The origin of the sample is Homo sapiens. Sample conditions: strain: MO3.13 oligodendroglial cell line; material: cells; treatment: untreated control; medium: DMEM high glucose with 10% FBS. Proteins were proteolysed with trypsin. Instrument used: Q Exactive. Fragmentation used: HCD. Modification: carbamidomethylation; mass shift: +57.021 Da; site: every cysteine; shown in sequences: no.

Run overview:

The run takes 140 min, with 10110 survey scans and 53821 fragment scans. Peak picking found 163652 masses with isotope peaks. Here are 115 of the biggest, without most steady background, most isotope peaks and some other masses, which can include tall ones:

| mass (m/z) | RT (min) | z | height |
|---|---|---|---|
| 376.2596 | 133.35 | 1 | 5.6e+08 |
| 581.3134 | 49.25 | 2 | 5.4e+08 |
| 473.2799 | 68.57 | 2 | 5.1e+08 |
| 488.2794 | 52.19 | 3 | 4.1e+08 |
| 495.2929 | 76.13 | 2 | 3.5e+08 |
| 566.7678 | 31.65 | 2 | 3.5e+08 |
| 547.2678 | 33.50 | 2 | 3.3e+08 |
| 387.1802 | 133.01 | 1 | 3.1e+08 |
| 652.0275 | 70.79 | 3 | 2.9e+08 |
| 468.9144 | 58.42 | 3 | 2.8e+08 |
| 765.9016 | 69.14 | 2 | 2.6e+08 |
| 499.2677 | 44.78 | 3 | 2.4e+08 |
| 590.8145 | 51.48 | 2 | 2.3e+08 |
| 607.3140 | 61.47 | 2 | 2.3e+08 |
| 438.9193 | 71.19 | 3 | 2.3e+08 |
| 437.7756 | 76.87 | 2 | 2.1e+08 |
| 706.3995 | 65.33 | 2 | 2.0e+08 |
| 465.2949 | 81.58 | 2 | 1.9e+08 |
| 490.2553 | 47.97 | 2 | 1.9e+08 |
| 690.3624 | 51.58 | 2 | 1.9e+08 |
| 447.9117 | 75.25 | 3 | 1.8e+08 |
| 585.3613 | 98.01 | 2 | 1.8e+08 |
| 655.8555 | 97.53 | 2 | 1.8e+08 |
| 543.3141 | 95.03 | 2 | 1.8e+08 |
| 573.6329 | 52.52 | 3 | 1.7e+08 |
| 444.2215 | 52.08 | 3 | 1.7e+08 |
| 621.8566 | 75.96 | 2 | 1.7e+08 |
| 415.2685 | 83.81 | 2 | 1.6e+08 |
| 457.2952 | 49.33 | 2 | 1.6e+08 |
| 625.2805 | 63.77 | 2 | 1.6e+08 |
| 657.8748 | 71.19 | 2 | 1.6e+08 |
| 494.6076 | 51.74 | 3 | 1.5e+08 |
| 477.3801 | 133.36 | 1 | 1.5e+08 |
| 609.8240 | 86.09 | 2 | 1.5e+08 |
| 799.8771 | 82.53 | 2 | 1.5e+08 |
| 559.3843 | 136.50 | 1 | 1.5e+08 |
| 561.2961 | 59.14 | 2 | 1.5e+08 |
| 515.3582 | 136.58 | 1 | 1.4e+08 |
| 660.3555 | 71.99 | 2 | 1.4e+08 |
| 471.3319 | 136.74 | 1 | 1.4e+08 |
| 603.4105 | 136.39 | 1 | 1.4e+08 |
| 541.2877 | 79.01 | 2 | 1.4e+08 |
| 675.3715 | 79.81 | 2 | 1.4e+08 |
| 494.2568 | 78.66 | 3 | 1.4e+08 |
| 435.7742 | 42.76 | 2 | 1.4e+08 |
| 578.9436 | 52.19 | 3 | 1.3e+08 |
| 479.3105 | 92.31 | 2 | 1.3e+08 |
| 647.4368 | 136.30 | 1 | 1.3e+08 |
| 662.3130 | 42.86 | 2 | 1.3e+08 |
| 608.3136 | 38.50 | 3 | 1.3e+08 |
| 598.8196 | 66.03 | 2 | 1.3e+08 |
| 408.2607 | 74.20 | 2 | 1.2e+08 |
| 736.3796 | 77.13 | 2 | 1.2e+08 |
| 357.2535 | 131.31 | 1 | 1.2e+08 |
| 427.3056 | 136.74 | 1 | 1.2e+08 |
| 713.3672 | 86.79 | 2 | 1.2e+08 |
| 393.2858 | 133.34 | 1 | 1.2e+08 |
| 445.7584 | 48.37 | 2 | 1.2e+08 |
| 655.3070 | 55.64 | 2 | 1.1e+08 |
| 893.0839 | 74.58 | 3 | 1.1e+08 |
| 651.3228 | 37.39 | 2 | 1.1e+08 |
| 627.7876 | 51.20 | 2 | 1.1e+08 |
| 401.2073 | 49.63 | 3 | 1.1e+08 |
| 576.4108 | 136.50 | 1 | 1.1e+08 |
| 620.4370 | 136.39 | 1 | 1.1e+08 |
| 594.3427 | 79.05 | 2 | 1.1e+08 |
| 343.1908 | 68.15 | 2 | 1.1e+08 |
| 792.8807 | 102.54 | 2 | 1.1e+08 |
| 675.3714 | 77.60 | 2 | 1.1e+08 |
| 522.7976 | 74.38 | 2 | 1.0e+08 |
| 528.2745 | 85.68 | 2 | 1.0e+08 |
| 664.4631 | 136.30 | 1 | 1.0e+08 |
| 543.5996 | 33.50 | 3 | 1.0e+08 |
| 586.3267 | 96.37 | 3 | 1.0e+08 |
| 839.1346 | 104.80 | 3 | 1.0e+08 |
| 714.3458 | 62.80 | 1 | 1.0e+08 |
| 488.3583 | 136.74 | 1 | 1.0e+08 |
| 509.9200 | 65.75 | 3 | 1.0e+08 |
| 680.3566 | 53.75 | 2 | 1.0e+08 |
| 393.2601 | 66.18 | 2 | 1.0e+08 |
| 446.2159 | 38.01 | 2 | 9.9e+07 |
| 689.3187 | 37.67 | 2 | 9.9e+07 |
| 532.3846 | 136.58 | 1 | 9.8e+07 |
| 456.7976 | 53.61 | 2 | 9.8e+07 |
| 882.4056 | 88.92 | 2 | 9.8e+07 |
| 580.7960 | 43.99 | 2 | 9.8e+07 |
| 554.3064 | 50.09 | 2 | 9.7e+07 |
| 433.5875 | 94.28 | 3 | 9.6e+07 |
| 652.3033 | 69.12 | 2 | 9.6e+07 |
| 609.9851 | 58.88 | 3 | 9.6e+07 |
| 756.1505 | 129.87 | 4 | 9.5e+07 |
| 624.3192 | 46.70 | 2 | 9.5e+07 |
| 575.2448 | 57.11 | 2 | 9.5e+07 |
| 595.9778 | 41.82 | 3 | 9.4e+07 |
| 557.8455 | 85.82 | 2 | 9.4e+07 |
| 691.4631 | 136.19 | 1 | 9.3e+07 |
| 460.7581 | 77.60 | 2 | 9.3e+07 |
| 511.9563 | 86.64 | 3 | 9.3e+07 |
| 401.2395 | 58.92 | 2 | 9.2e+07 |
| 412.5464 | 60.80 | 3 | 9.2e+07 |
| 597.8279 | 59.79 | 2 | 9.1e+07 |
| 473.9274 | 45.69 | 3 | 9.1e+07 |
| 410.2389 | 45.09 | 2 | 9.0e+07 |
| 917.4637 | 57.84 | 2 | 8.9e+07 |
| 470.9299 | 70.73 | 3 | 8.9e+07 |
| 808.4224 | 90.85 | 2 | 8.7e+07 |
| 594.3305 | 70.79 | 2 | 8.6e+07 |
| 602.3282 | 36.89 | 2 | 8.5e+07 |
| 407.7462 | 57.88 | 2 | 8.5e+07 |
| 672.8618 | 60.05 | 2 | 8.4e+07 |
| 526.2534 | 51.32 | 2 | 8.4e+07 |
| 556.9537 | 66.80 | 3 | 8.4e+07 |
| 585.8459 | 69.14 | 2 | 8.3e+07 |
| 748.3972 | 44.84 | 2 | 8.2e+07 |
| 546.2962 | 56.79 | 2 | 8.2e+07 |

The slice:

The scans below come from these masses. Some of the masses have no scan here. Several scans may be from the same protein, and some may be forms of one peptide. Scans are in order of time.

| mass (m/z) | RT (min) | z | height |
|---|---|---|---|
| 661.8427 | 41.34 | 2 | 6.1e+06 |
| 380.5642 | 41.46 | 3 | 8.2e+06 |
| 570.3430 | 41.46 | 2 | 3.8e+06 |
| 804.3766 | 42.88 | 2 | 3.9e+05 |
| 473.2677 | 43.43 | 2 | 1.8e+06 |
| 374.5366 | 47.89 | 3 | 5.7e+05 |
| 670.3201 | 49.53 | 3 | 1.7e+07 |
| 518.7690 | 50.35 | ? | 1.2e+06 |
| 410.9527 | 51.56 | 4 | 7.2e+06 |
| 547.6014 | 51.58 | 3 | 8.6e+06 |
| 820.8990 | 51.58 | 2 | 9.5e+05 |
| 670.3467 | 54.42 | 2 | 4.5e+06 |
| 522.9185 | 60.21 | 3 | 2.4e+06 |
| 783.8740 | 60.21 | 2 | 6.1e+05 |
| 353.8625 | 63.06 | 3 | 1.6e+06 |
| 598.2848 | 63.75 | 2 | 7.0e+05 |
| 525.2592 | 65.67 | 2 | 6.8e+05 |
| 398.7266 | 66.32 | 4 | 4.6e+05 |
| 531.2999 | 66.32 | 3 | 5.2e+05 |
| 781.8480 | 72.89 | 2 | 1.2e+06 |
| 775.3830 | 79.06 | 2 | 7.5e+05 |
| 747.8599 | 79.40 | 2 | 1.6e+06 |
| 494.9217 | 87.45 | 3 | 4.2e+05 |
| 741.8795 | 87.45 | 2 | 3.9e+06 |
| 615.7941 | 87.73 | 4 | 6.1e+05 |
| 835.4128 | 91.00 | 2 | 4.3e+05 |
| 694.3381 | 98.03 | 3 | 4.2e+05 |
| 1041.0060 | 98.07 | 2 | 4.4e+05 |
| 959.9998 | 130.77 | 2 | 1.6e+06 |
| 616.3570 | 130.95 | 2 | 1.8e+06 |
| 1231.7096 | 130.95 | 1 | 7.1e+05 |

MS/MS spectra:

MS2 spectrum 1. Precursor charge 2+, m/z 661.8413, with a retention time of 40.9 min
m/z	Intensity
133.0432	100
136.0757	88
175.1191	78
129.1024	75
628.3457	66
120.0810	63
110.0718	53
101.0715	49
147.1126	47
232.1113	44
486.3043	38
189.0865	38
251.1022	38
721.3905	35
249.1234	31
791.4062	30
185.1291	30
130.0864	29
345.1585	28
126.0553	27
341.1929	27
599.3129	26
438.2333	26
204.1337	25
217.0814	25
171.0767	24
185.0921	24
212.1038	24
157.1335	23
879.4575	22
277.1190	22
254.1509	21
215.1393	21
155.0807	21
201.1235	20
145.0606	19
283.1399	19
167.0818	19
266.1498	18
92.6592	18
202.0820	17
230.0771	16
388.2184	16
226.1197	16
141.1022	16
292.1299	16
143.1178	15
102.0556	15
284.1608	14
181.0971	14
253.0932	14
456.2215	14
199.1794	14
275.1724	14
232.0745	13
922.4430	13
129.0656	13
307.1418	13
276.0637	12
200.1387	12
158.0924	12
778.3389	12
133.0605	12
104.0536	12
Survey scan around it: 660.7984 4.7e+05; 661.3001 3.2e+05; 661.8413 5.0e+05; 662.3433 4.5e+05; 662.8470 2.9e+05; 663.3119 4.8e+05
Interpreted peaks: 147.1126 is y1 +K | 275.1724 is y2 +Q | 438.2333 is y3 +Y | 721.3905 is y6 +PSV | 879.4575 is y8 +SA | 185.1291 is b2 +IA | 345.1585 is b3 +C | 129.1024 is y1-H2O | 130.0864 is y1-NH3 | 157.1335 is a2 | 101.0715 is imm Q | 133.0432 is imm C(cam) | 136.0757 is imm Y
Candidate: IACVSAPSVYQK (0.99)

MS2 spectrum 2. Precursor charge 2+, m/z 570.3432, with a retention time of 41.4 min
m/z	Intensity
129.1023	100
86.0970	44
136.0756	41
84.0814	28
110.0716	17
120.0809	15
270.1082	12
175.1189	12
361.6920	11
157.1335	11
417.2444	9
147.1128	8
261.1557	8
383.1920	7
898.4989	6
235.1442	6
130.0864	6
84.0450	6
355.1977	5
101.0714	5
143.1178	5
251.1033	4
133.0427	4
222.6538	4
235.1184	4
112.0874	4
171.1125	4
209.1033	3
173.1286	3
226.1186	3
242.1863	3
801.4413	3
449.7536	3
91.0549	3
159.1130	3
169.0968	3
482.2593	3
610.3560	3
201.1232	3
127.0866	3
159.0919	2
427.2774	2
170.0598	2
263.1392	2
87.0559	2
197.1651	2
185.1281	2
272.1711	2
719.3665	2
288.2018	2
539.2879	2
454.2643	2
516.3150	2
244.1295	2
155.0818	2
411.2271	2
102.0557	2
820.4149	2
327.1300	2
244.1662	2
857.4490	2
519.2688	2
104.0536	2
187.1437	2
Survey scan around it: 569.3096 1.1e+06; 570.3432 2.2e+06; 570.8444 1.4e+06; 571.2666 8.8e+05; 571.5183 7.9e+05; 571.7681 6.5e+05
Interpreted peaks: 147.1128 is y1 +K | 261.1557 is y2 +N | 417.2444 is y4 +GV | 516.3150 is y5 +V | 801.4413 is y8 +GDL | 898.4989 is y9 +P | 449.7536 is y9++ | 242.1863 is b2 +LK | 129.1023 is y1-H2O | 130.0864 is y1-NH3 | 244.1295 is y2-NH3 | 270.1082 is int PGD | 383.1920 is int PGDL | 482.2593 is int PGDLV | 84.0814 is imm K-NH3 | 86.0970 is imm L/I | 87.0559 is imm N
Candidate: LKPGDLVGVNK (0.99)

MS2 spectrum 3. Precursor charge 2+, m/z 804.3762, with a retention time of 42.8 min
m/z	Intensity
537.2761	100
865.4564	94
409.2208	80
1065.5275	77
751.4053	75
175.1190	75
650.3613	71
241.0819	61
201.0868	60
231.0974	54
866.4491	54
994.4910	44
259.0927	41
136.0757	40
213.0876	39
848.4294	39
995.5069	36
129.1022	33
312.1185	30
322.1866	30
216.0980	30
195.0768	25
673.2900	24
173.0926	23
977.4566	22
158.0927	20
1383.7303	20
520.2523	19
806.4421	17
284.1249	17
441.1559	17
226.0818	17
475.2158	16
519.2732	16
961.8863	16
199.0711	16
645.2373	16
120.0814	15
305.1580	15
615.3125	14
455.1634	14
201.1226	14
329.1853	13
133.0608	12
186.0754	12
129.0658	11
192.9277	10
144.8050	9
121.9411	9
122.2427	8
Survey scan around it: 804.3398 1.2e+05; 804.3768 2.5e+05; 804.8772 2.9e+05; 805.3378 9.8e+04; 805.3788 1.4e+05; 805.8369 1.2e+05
Interpreted peaks: 175.1190 is y1 +R | 322.1866 is y2 +F | 409.2208 is y3 +S | 537.2761 is y5 +GA | 158.0927 is y1-NH3 | 305.1580 is y2-NH3 | 519.2732 is y5-H2O | 520.2523 is y5-NH3 | 216.0980 is int GAS | 120.0814 is imm F
Candidate: KDHECKLCGASFR (0.75) or NTGNGTQSSMGSPLTR (0.10) or other (0.15)

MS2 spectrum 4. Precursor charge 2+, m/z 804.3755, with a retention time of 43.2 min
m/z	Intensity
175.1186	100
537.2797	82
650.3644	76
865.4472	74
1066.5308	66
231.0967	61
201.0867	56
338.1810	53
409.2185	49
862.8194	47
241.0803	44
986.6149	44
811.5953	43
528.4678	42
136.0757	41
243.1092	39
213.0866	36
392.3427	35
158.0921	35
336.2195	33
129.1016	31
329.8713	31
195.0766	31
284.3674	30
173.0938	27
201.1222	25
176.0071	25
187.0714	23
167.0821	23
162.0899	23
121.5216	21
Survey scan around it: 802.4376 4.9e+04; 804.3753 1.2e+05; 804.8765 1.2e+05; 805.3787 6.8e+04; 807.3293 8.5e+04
Interpreted peaks: 175.1186 is y1 +R | 409.2185 is y3 +SF | 537.2797 is y5 +GA | 158.0921 is y1-NH3
Candidate: KDHECKLCGASFR (0.90)

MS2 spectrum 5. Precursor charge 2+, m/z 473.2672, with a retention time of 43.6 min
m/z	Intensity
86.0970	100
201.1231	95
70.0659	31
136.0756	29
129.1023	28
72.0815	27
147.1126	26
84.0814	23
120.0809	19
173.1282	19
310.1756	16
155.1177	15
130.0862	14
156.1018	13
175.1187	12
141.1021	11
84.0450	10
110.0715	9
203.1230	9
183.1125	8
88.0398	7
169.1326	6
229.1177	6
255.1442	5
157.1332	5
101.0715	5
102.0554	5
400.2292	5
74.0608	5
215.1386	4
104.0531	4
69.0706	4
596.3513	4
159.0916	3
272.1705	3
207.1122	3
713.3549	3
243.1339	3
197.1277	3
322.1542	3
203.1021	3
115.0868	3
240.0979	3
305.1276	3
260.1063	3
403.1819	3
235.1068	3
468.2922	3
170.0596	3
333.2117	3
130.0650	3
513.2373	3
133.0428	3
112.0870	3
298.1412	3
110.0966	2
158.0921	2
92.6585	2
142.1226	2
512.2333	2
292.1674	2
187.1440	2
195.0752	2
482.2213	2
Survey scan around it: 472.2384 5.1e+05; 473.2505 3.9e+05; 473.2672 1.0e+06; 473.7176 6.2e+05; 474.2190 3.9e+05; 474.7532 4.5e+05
Interpreted peaks: 147.1126 is y1 +K | 333.2117 is y3 +VS | 201.1231 is b2 +SI | 403.1819 is b4 +SD | 129.1023 is y1-H2O | 130.0862 is y1-NH3 | 183.1125 is b2-H2O | 173.1282 is a2 | 169.1326 is int PV-CO | 197.1277 is int PV | 229.1177 is int DI | 70.0659 is imm P | 72.0815 is imm V | 84.0814 is imm K-NH3 | 86.0970 is imm L/I | 88.0398 is imm D
Candidate: SISDIPVSK (0.85) or other (0.15)

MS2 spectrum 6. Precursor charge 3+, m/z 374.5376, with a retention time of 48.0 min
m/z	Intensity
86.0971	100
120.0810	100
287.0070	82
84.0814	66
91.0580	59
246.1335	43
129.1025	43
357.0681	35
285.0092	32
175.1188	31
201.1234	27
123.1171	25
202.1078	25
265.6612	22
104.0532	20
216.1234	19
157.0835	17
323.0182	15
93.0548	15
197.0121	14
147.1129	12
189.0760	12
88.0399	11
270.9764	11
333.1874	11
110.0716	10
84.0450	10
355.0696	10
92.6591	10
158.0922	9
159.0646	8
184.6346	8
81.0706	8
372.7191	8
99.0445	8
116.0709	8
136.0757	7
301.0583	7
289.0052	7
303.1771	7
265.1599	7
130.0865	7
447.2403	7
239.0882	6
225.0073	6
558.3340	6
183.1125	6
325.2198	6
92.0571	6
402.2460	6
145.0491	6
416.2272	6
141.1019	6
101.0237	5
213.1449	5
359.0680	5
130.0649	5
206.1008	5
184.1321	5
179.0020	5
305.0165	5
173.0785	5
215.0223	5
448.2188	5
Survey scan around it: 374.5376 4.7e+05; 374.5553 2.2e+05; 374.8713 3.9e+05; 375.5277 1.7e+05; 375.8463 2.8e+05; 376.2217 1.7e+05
Interpreted peaks: 175.1188 is y1 +R | 333.1874 is y3 +AS | 201.1234 is b2 +SL | 158.0922 is y1-NH3 | 183.1125 is b2-H2O | 86.0971 is imm L/I | 136.0757 is imm Y
Candidate: SLYTNLPASR (0.80) or other (0.20)

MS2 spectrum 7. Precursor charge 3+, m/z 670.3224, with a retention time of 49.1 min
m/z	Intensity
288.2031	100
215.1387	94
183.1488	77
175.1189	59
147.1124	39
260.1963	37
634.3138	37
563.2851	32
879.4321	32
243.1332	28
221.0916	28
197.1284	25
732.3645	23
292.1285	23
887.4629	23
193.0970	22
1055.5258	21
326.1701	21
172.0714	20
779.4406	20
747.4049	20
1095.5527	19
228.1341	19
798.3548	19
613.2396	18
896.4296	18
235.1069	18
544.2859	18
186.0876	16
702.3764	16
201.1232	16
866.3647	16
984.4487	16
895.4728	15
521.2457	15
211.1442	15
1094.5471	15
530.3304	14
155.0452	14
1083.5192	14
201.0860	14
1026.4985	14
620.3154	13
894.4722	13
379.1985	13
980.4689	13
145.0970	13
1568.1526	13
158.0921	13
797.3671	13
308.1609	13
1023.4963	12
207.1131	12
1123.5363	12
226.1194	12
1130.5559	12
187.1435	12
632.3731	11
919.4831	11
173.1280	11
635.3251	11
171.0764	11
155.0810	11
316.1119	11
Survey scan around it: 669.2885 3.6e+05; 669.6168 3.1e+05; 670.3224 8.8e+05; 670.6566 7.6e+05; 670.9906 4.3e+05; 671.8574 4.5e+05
Interpreted peaks: 147.1124 is y1 +K | 260.1963 is y2 +L | 530.3304 is y5 +GNV | 702.3764 is y7 +GN[+0.9840] | 887.4629 is y10 +GAG | 1130.5559 is y12 +DQ | 634.3138 is y13++ +H | 172.0714 is b2 +GN | 155.0452 is b2-NH3
Candidate: GNPICSLHDQGAGGN[+0.9840]GNVLK (0.85) or other (0.15)

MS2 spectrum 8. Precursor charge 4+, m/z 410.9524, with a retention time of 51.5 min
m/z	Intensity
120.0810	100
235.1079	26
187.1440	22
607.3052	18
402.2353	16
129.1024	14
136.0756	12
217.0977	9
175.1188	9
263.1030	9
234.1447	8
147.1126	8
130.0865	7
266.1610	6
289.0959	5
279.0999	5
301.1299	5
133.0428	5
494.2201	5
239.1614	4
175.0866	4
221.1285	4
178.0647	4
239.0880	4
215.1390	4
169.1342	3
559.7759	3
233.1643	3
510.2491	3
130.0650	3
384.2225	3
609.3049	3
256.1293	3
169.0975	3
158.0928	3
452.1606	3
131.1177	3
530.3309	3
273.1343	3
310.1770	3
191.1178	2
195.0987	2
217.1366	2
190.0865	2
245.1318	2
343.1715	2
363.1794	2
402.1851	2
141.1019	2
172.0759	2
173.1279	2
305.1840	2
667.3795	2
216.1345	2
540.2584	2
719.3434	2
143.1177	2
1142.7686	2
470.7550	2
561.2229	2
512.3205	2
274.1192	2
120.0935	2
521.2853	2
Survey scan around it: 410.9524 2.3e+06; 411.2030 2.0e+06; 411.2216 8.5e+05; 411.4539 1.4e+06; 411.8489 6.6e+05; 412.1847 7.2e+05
Interpreted peaks: 147.1126 is y1 +K | 234.1447 is y2 +S | 305.1840 is y3 +A | 402.2353 is y4 +P | 530.3309 is y5 +K | 559.7759 is y9++ | 263.1030 is b2 +FD | 129.1024 is y1-H2O | 130.0865 is y1-NH3 | 216.1345 is y2-H2O | 384.2225 is y4-H2O | 512.3205 is y5-H2O | 470.7550 is y8-H2O++ | 607.3052 is y10-H2O++ | 235.1079 is a2 | 141.1019 is int PA-CO | 169.0975 is int PA | 256.1293 is int PAS | 266.1610 is int HK | 273.1343 is int YH-CO | 289.0959 is int CQ | 301.1299 is int YH | 452.1606 is int CQY | 120.0810 is imm F | 133.0428 is imm C(cam) | 136.0756 is imm Y
Candidate: FDFLCQYHKPASK (0.99)

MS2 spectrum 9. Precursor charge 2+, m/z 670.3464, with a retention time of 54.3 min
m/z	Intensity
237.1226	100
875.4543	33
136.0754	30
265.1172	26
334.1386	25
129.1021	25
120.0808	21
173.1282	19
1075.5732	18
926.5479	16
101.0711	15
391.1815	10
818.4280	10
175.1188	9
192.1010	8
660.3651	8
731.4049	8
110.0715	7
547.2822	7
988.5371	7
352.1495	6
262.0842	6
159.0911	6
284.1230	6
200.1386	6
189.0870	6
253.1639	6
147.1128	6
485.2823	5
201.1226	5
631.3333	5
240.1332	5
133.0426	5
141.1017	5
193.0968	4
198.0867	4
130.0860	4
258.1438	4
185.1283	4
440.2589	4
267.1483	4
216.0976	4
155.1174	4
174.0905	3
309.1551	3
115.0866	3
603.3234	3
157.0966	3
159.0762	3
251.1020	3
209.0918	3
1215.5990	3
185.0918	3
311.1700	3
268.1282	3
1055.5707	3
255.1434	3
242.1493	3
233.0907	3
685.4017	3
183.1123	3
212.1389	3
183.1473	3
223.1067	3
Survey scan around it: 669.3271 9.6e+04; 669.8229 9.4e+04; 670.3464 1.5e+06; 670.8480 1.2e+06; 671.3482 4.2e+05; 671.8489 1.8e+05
Interpreted peaks: 175.1188 is y1 +R | 988.5371 is y9 | 1075.5732 is y10 +S | 265.1172 is b2 +TY | 352.1495 is b3 +S | 334.1386 is b3-H2O | 237.1226 is a2 | 101.0711 is imm Q | 136.0754 is imm Y
Candidate: TYSQIGIEATTR (0.85) or other (0.15)

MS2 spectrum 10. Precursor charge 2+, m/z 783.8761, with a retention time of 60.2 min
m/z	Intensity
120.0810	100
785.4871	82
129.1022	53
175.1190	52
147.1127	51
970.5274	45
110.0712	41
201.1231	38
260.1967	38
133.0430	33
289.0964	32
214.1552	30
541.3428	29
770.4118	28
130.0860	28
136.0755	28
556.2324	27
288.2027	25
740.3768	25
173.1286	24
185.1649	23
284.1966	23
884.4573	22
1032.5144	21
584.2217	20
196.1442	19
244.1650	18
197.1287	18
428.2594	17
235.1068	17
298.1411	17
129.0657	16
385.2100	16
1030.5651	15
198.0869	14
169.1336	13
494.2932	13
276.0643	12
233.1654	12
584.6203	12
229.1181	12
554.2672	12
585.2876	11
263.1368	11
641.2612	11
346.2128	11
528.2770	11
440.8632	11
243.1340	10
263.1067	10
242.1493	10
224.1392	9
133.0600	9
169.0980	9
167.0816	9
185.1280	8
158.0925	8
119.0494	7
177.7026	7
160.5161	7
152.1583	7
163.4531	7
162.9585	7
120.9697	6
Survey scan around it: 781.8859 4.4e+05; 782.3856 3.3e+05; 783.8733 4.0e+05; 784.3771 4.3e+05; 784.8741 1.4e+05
Interpreted peaks: 147.1127 is y1 +K | 260.1967 is y2 +L | 494.2932 is y4 +SF | 884.4573 is y8 | 129.0657 is b2 +GA | 289.0964 is b3 +C | 584.2217 is b6 +ASH | 129.1022 is y1-H2O | 130.0860 is y1-NH3 | 556.2324 is a6 | 110.0712 is imm H | 120.0810 is imm F | 133.0430 is imm C(cam)
Candidate: GACASHVSTMASFLK (0.99)

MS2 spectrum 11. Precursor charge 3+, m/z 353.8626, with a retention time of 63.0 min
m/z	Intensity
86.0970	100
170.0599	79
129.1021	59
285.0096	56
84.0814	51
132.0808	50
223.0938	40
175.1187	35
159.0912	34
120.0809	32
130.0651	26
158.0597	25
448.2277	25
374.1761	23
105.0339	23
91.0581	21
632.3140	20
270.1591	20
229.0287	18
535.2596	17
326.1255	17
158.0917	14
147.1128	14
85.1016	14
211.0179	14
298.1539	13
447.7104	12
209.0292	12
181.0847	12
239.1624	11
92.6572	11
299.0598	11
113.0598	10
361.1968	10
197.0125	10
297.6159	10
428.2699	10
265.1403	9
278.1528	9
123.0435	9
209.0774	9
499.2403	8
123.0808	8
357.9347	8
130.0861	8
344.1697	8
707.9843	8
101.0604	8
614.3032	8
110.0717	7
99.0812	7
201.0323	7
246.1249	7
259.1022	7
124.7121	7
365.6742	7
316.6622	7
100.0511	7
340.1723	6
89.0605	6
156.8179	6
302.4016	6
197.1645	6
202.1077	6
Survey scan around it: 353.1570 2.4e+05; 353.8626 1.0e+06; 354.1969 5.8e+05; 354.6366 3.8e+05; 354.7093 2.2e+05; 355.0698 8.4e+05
Interpreted peaks: 175.1187 is y1 +R | 361.1968 is y2 +W | 448.2277 is y3 +S | 535.2596 is y4 +S | 632.3140 is y5 +P | 316.6622 is y5++ | 158.0917 is b2++ +WK | 428.2699 is b3 +I | 344.1697 is y2-NH3 | 614.3032 is y5-H2O | 298.1539 is b2-NH3 | 84.0814 is imm K-NH3 | 86.0970 is imm L/I | 159.0912 is imm W
Candidate: WKIPSSWR (0.99)

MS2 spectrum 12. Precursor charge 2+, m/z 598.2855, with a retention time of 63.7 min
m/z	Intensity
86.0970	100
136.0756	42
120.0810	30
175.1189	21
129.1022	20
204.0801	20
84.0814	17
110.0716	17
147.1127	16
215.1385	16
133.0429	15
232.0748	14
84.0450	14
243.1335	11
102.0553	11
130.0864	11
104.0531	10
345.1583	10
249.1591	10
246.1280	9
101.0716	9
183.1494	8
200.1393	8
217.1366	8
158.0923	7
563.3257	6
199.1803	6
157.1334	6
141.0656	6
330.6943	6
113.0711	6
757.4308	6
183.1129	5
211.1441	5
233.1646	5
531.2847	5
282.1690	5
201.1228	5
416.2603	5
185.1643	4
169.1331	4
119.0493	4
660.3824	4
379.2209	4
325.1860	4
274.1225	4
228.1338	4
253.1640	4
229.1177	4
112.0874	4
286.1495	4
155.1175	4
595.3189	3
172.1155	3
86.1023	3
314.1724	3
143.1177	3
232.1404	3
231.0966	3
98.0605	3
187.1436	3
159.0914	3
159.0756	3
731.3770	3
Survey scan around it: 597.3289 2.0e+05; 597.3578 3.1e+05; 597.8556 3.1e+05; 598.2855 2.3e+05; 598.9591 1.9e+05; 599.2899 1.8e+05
Interpreted peaks: 147.1127 is y1 +K | 232.0748 is b2 +CA | 345.1583 is b3 +L | 129.1022 is y1-H2O | 130.0864 is y1-NH3 | 133.0429 is a1 | 204.0801 is a2 | 228.1338 is int IGG | 84.0814 is imm K-NH3 | 86.0970 is imm L/I | 104.0531 is imm M
Candidate: CALCIGGMSVK (0.90)

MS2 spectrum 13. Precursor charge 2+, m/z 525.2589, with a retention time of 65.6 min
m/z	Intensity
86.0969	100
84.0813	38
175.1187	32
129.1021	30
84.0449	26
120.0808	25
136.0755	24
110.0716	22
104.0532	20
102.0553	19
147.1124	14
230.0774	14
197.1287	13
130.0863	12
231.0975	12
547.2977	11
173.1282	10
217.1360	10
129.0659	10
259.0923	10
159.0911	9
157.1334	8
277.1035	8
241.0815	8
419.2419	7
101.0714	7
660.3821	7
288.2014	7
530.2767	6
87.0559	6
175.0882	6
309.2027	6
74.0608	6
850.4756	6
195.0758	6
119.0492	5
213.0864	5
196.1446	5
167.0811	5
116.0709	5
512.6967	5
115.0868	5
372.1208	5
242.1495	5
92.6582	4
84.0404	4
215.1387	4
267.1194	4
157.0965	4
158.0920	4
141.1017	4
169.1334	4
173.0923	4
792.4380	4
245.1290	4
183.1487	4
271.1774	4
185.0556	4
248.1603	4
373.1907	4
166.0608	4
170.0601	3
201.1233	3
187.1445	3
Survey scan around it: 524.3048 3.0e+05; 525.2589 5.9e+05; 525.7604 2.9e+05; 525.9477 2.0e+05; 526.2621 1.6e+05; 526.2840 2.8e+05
Interpreted peaks: 175.1187 is y1 +R | 288.2014 is y2 +I | 419.2419 is y3 +M | 547.2977 is y4 +Q | 660.3821 is y5 +L | 259.0923 is b2 +EE | 158.0920 is y1-NH3 | 271.1774 is y2-NH3 | 530.2767 is y4-NH3 | 241.0815 is b2-H2O | 372.1208 is b3-H2O | 102.0553 is a1 | 231.0975 is a2 | 373.1907 is int MLQ | 84.0449 is imm E-H2O | 86.0969 is imm L/I | 101.0714 is imm Q | 104.0532 is imm M
Candidate: EEMLQMIR (0.99)

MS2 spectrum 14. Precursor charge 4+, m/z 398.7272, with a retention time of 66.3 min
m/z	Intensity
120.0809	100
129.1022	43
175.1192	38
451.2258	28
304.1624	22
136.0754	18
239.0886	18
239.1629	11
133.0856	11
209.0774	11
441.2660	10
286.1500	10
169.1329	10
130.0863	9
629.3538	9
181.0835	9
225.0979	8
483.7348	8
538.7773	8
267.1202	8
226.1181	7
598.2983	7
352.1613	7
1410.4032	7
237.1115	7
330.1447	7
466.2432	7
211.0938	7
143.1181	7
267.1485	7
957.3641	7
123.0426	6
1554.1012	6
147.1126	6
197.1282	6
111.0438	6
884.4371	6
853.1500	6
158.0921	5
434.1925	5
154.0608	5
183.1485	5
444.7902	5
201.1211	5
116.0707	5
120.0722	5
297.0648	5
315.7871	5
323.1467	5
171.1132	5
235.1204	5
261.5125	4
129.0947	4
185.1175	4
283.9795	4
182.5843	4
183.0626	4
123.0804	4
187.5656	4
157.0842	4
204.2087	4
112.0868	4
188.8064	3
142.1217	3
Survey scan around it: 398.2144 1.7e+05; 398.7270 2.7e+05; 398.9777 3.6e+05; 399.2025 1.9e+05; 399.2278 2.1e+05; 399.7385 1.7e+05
Interpreted peaks: 175.1192 is y1 +R | 304.1624 is y2 +E | 451.2258 is y3 +F | 226.1181 is y3++ | 598.2983 is y4 +F | 441.2660 is b8++ | 158.0921 is y1-NH3 | 286.1500 is y2-H2O | 112.0868 is imm R-NH3 | 120.0809 is imm F
Candidate: LKDAEKPVLFFER (0.90)

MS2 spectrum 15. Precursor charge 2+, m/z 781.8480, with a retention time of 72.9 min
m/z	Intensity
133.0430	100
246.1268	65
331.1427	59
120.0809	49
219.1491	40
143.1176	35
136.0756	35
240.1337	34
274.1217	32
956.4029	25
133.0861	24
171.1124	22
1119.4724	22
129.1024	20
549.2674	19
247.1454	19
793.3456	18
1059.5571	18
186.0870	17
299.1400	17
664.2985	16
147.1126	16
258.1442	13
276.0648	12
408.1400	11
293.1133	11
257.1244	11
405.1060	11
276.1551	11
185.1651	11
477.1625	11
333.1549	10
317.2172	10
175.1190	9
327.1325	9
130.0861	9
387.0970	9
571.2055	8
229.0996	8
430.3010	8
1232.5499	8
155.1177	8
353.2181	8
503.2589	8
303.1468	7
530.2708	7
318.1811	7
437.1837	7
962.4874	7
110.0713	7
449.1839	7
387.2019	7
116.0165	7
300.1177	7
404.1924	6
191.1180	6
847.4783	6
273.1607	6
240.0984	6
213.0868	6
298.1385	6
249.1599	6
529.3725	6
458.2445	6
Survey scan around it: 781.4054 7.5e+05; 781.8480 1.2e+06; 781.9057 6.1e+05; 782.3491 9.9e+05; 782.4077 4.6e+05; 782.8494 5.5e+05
Interpreted peaks: 147.1126 is y1 +K | 276.1551 is y2 +E | 549.2674 is y4 +CI | 664.2985 is y5 +D | 793.3456 is y6 +E | 956.4029 is y7 +Y | 1119.4724 is y8 +Y | 1232.5499 is y9 +L | 171.1124 is b2 +GL | 331.1427 is b3 +C | 129.1024 is y1-H2O | 130.0861 is y1-NH3 | 258.1442 is y2-H2O | 143.1176 is a2 | 303.1468 is a3 | 387.0970 is int EDC-H2O | 405.1060 is int EDC | 408.1400 is int YED | 437.1837 is int CLY | 571.2055 is int YYED | 133.0430 is imm C(cam) | 136.0756 is imm Y
Candidate: GLCLYYEDCIEK (0.99)

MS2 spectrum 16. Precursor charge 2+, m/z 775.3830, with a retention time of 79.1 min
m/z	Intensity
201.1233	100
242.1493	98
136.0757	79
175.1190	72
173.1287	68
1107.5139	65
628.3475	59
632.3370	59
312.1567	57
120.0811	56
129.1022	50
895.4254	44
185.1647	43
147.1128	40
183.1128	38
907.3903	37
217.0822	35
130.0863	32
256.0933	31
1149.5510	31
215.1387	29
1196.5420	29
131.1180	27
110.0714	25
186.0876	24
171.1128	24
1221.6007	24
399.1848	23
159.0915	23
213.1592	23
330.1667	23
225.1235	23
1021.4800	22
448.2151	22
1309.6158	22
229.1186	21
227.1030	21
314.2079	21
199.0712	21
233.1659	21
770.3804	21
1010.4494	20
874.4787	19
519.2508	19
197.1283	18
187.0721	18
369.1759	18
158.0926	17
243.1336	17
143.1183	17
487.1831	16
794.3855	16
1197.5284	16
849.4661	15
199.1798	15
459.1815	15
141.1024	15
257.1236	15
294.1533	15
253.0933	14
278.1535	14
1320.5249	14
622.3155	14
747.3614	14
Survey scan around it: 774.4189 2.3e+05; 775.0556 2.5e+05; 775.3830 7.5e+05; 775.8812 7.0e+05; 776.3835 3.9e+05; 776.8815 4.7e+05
Interpreted peaks: 175.1190 is y1 +R | 448.2151 is y4 +GSE | 519.2508 is y5 +A | 632.3370 is y6 +L | 747.3614 is y7 +D | 907.3903 is y8 +C | 1107.5139 is y10 +SL | 201.1233 is b2 +IS | 330.1667 is b3 +E | 158.0926 is y1-NH3 | 183.1128 is b2-H2O | 312.1567 is b3-H2O | 173.1287 is a2 | 242.1493 is int LAG | 314.2079 is int LSL
Candidate: ISELSLCDLAGSER (0.99)

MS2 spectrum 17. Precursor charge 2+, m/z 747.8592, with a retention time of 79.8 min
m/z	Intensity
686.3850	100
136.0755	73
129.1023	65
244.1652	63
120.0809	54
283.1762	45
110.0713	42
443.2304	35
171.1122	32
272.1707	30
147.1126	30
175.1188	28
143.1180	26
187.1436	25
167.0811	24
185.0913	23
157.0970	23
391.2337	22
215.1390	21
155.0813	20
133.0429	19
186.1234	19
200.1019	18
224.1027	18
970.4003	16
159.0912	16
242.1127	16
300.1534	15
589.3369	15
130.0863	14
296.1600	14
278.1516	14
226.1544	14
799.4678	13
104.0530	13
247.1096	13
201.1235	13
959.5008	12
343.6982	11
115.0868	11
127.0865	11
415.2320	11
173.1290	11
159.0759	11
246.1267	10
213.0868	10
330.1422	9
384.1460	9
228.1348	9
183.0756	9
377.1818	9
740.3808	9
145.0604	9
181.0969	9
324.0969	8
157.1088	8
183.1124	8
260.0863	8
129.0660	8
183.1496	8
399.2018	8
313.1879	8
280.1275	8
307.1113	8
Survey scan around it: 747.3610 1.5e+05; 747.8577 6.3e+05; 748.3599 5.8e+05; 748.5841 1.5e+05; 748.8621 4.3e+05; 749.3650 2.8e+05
Interpreted peaks: 147.1126 is y1 +K | 244.1652 is y2 +P | 391.2337 is y3 +F | 589.3369 is y5 +PT | 686.3850 is y6 +P | 343.6982 is y6++ | 799.4678 is y7 +L | 959.5008 is y8 +C | 129.1023 is y1-H2O | 130.0863 is y1-NH3 | 226.1544 is y2-H2O | 224.1027 is int GPS-H2O | 242.1127 is int GPS | 278.1516 is int PPT-H2O | 296.1600 is int PPT | 443.2304 is int PPTF | 104.0530 is imm M | 120.0809 is imm F | 133.0429 is imm C(cam) | 136.0755 is imm Y
Candidate: MGPSYCLPPTFPK (0.99)

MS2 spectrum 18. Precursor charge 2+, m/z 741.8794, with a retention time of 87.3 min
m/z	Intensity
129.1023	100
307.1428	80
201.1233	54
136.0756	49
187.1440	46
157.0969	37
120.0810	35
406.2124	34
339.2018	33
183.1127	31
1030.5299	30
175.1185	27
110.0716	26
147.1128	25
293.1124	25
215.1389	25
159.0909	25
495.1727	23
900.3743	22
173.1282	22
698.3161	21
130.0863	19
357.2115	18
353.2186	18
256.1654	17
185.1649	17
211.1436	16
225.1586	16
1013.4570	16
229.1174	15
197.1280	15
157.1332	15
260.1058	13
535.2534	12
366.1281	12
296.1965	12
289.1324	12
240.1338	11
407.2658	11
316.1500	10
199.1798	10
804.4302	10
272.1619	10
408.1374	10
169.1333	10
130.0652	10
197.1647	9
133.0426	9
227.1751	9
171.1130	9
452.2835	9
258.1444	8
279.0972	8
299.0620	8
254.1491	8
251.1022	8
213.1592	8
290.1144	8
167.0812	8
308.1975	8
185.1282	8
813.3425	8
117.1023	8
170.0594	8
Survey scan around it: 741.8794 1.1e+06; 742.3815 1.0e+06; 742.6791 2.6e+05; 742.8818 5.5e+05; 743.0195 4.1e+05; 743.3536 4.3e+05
Interpreted peaks: 147.1128 is y1 +K | 307.1428 is y2 +C | 406.2124 is y3 +V | 535.2534 is y4 +E | 698.3161 is y5 +Y | 813.3425 is y6 +D | 900.3743 is y7 +S | 1013.4570 is y8 +L | 157.0969 is b2 +GV | 256.1654 is b3 +V | 357.2115 is b4 +T | 130.0863 is y1-NH3 | 289.1324 is y2-H2O | 290.1144 is y2-NH3 | 339.2018 is b4-H2O | 452.2835 is b5-H2O | 129.1023 is a2 | 173.1282 is int VT-CO | 183.1127 is int VT-H2O | 187.1440 is int TL-CO | 197.1280 is int TL-H2O | 199.1798 is int LL-CO | 201.1233 is int VT | 215.1389 is int TL | 227.1751 is int LL | 229.1174 is int EV | 251.1022 is int DY-CO | 260.1058 is int VC | 279.0972 is int DY | 293.1124 is int YE | 316.1500 is int LSD | 366.1281 is int SDY | 408.1374 is int DYE | 495.1727 is int SDYE | 133.0426 is imm C(cam) | 136.0756 is imm Y
Candidate: GVVTLLSDYEVCK (0.99)

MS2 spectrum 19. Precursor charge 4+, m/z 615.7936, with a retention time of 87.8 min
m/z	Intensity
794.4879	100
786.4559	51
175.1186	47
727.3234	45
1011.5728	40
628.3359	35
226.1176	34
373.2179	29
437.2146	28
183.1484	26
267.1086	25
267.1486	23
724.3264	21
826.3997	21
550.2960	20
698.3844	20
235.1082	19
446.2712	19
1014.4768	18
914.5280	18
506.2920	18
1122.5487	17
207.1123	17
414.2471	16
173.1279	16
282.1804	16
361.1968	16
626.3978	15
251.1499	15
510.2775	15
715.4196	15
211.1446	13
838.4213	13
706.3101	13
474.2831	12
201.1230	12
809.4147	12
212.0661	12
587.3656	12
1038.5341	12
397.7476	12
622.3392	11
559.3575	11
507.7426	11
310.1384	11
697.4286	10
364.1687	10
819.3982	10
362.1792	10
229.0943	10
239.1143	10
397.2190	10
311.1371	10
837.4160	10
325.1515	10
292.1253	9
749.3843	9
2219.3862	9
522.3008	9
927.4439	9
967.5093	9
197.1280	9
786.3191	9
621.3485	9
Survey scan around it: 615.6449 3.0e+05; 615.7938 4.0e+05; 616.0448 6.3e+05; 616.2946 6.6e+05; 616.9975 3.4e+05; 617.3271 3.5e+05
Interpreted peaks: 175.1186 is y1 +R | 373.2179 is y3 +PT | 510.2775 is y4 +H | 727.3234 is y6 +GC | 364.1687 is y6++ | 826.3997 is y7 +V | 927.4439 is y8 +T | 1014.4768 is y9 +S | 507.7426 is y9++ | 437.2146 is b4 | 550.2960 is b5 +L | 749.3843 is b7 +AQ | 522.3008 is a5
Candidate: DALHLAQTNGMFFSTVGCHPTR (0.90)
Apparently also in the isolation window: HEIEGTGLPQAQLLWR, charge 3, m/z 616.66; its peaks: 267.1086 is b2 | 361.1968 is y2 | 474.2831 is y3 | 587.3656 is y4 | 715.4196 is y5 | 724.3264 is b7 | 786.4559 is y6 | 1011.5728 is y8

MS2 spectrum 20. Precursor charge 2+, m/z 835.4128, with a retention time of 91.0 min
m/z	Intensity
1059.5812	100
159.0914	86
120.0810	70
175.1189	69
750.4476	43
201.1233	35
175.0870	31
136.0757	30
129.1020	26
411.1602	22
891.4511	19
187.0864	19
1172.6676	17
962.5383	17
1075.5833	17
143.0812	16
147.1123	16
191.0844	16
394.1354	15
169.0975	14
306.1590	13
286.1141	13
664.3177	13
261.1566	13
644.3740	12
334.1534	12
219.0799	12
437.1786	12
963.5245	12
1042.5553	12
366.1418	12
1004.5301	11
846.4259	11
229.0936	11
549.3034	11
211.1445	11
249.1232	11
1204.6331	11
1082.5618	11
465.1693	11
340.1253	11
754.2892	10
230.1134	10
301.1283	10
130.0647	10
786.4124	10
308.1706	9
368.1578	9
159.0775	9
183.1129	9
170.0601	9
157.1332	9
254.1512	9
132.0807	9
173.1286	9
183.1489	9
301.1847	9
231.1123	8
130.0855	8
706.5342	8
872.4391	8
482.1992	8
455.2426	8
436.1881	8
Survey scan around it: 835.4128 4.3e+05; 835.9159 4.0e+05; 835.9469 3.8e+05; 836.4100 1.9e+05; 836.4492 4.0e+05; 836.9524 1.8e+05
Interpreted peaks: 175.1189 is y1 +R | 549.3034 is y5 | 664.3177 is y6 +D | 891.4511 is y8 +NL | 1004.5301 is y9 +L | 1075.5833 is y10 +A | 219.0799 is b2 +SM | 366.1418 is b3 +F | 191.0844 is a2 | 120.0810 is imm F
Candidate: SMFTQALNLDSTSVR (0.99)

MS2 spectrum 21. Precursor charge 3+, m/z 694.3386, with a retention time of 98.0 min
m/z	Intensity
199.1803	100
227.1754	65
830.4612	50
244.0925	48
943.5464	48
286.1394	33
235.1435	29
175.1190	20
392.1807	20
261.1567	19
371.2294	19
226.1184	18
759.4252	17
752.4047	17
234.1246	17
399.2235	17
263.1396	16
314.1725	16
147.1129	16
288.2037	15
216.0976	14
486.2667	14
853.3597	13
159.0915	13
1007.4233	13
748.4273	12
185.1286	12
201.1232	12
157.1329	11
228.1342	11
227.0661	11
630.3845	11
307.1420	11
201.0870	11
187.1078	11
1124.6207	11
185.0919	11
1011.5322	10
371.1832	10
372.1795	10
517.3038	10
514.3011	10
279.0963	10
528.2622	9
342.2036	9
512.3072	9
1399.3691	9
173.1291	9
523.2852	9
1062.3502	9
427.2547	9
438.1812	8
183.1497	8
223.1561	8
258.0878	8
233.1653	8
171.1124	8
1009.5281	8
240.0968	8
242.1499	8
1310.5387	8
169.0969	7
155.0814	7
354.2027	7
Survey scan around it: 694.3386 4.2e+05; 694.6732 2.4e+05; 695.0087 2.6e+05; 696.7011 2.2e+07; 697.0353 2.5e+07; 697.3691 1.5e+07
Interpreted peaks: 147.1129 is y1 +K | 307.1420 is y2 +C | 438.1812 is y3 +M | 853.3597 is y7 | 1007.4233 is y9 +GP | 171.1124 is b2 +LG | 286.1394 is b3 +D | 399.2235 is b4 +L | 512.3072 is b5 +L | 371.2294 is a4
Candidate: LGDLLISQFSGPSAEQMCK (0.90)

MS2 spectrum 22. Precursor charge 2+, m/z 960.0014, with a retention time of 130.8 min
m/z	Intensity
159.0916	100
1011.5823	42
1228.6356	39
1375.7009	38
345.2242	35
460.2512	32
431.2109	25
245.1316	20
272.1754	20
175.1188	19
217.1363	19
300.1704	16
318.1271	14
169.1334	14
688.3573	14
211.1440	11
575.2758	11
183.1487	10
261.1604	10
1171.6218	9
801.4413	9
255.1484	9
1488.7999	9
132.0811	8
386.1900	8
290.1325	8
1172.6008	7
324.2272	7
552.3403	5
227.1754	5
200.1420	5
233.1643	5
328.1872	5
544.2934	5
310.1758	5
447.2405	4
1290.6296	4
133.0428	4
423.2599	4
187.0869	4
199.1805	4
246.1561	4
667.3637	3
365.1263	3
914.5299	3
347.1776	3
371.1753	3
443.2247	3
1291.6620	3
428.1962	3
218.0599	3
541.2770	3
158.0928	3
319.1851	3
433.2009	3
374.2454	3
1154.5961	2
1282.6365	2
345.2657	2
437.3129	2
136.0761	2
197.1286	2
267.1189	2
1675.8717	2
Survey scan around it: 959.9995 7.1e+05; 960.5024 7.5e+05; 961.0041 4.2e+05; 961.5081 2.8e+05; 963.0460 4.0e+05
Interpreted peaks: 175.1188 is y1 +R | 246.1561 is y2 +A | 345.2242 is y3 +V | 460.2512 is y4 +D | 575.2758 is y5 +D | 688.3573 is y6 +L | 801.4413 is y7 +L | 914.5299 is y8 +L | 1011.5823 is y9 +P | 1171.6218 is y10 +C | 1228.6356 is y11 +G | 1375.7009 is y12 +F | 1488.7999 is y13 +L | 245.1316 is b2 +LM | 431.2109 is b3 +W | 544.2934 is b4 +L | 158.0928 is y1-NH3 | 443.2247 is y4-NH3 | 1154.5961 is y10-NH3 | 217.1363 is a2 | 183.1487 is int PL-CO | 199.1805 is int LL-CO | 211.1440 is int PL | 218.0599 is int GC | 227.1754 is int LL | 233.1643 is int LF-CO | 261.1604 is int LF | 272.1754 is int WL-CO | 290.1325 is int MW-CO | 300.1704 is int WL | 318.1271 is int MW | 324.2272 is int PLL | 365.1263 is int FGC | 371.1753 is int CPL | 428.1962 is int GCPL | 437.3129 is int PLLL | 447.2405 is int WLF | 552.3403 is int PLLLD | 667.3637 is int PLLLDD | 133.0428 is imm C(cam) | 159.0916 is imm W
Candidate: LMWLFGCPLLLDDVAR (0.99)

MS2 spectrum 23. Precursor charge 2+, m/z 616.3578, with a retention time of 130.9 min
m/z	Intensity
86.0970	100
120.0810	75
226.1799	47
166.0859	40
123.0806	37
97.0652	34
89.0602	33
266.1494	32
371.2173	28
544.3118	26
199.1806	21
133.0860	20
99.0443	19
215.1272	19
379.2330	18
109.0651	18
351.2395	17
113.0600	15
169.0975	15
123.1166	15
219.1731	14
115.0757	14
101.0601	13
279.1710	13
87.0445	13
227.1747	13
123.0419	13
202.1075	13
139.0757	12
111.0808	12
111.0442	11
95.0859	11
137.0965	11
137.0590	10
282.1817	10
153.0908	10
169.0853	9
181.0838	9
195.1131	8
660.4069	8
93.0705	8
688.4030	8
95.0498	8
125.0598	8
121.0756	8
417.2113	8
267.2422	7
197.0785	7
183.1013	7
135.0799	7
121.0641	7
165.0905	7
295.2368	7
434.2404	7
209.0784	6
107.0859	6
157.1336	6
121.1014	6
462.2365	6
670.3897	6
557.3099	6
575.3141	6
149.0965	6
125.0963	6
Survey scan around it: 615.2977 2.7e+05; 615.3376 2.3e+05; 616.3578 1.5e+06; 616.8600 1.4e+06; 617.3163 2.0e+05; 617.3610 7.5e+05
Interpreted peaks: 166.0859 is y1 +F | 279.1710 is y2 +L | 544.3118 is y5 +PPA | 227.1747 is b2 +LL | 575.3141 is b6 | 688.4030 is b7 +L | 557.3099 is b6-H2O | 670.3897 is b7-H2O | 199.1806 is a2 | 660.4069 is a7 | 266.1494 is int PPA | 282.1817 is int PAL | 379.2330 is int LPPA | 86.0970 is imm L/I | 120.0810 is imm F
Candidate: LLFGSGLPPALF (0.90)

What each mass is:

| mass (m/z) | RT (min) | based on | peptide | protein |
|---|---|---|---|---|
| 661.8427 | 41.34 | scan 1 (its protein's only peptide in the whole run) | IACVSAPSVYQK | EEF1AKMT1 (rests on one peptide) |
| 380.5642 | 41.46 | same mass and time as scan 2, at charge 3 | LKPGDLVGVNK | PSMC3 |
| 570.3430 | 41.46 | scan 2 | LKPGDLVGVNK | PSMC3 |
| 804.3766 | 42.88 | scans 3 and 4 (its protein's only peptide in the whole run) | KDHECKLCGASFR | E4F1 (rests on one peptide) |
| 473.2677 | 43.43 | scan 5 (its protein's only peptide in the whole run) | SISDIPVSK | FSIP2 (rests on one peptide) |
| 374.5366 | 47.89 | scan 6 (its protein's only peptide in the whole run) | SLYTNLPASR (uncertain) | CCDC116, if the peptide is right (rests on one peptide) |
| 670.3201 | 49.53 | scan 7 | GNPICSLHDQGAGGN[+0.9840]GNVLK | PFAS |
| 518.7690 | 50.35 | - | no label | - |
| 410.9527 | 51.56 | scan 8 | FDFLCQYHKPASK | OLA1 |
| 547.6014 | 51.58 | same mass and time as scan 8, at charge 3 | FDFLCQYHKPASK | OLA1 |
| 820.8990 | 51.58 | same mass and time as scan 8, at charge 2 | FDFLCQYHKPASK | OLA1 |
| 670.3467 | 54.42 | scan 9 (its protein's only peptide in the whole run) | TYSQIGIEATTR | AFMID (rests on one peptide) |
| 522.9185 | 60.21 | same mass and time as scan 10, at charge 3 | GACASHVSTMASFLK | DBNL |
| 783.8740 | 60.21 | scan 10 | GACASHVSTMASFLK | DBNL |
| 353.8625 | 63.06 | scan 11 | WKIPSSWR | PSMG2 |
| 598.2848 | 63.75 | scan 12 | CALCIGGMSVK | DDX41 |
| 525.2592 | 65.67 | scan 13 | EEMLQMIR | SMARCA1 |
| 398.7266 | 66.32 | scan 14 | LKDAEKPVLFFER | DCK |
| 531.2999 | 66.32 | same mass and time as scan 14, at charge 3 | LKDAEKPVLFFER | DCK |
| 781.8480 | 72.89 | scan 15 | GLCLYYEDCIEK | DNAJC7 |
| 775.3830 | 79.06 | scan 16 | ISELSLCDLAGSER | KIF20A |
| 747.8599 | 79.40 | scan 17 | MGPSYCLPPTFPK | PFAS |
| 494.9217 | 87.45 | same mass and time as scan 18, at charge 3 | GVVTLLSDYEVCK | MRTO4 |
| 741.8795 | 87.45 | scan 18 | GVVTLLSDYEVCK | MRTO4 |
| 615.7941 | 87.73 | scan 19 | DALHLAQTNGMFFSTVGCHPTR | TATDN1 |
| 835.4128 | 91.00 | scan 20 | SMFTQALNLDSTSVR | URB1 |
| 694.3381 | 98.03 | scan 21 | LGDLLISQFSGPSAEQMCK | ARHGEF2 |
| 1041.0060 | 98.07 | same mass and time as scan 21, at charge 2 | LGDLLISQFSGPSAEQMCK | ARHGEF2 |
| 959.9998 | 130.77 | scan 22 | LMWLFGCPLLLDDVAR | PFAS |
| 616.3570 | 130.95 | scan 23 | LLFGSGLPPALF | PSMG2 |
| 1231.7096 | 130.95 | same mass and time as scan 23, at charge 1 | LLFGSGLPPALF | PSMG2 |

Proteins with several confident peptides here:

- Scans 7, 17 and 22: 3 peptides of Phosphoribosylformylglycinamidine synthase (PFAS, O15067). These scans cover residues 60-75, 508-527 and 1039-1051 of its 1338 residues.
- Scans 11 and 23: 2 peptides of Proteasome assembly chaperone 2 (PSMG2, Q969U7). These scans cover residues 245-264 of its 264 residues.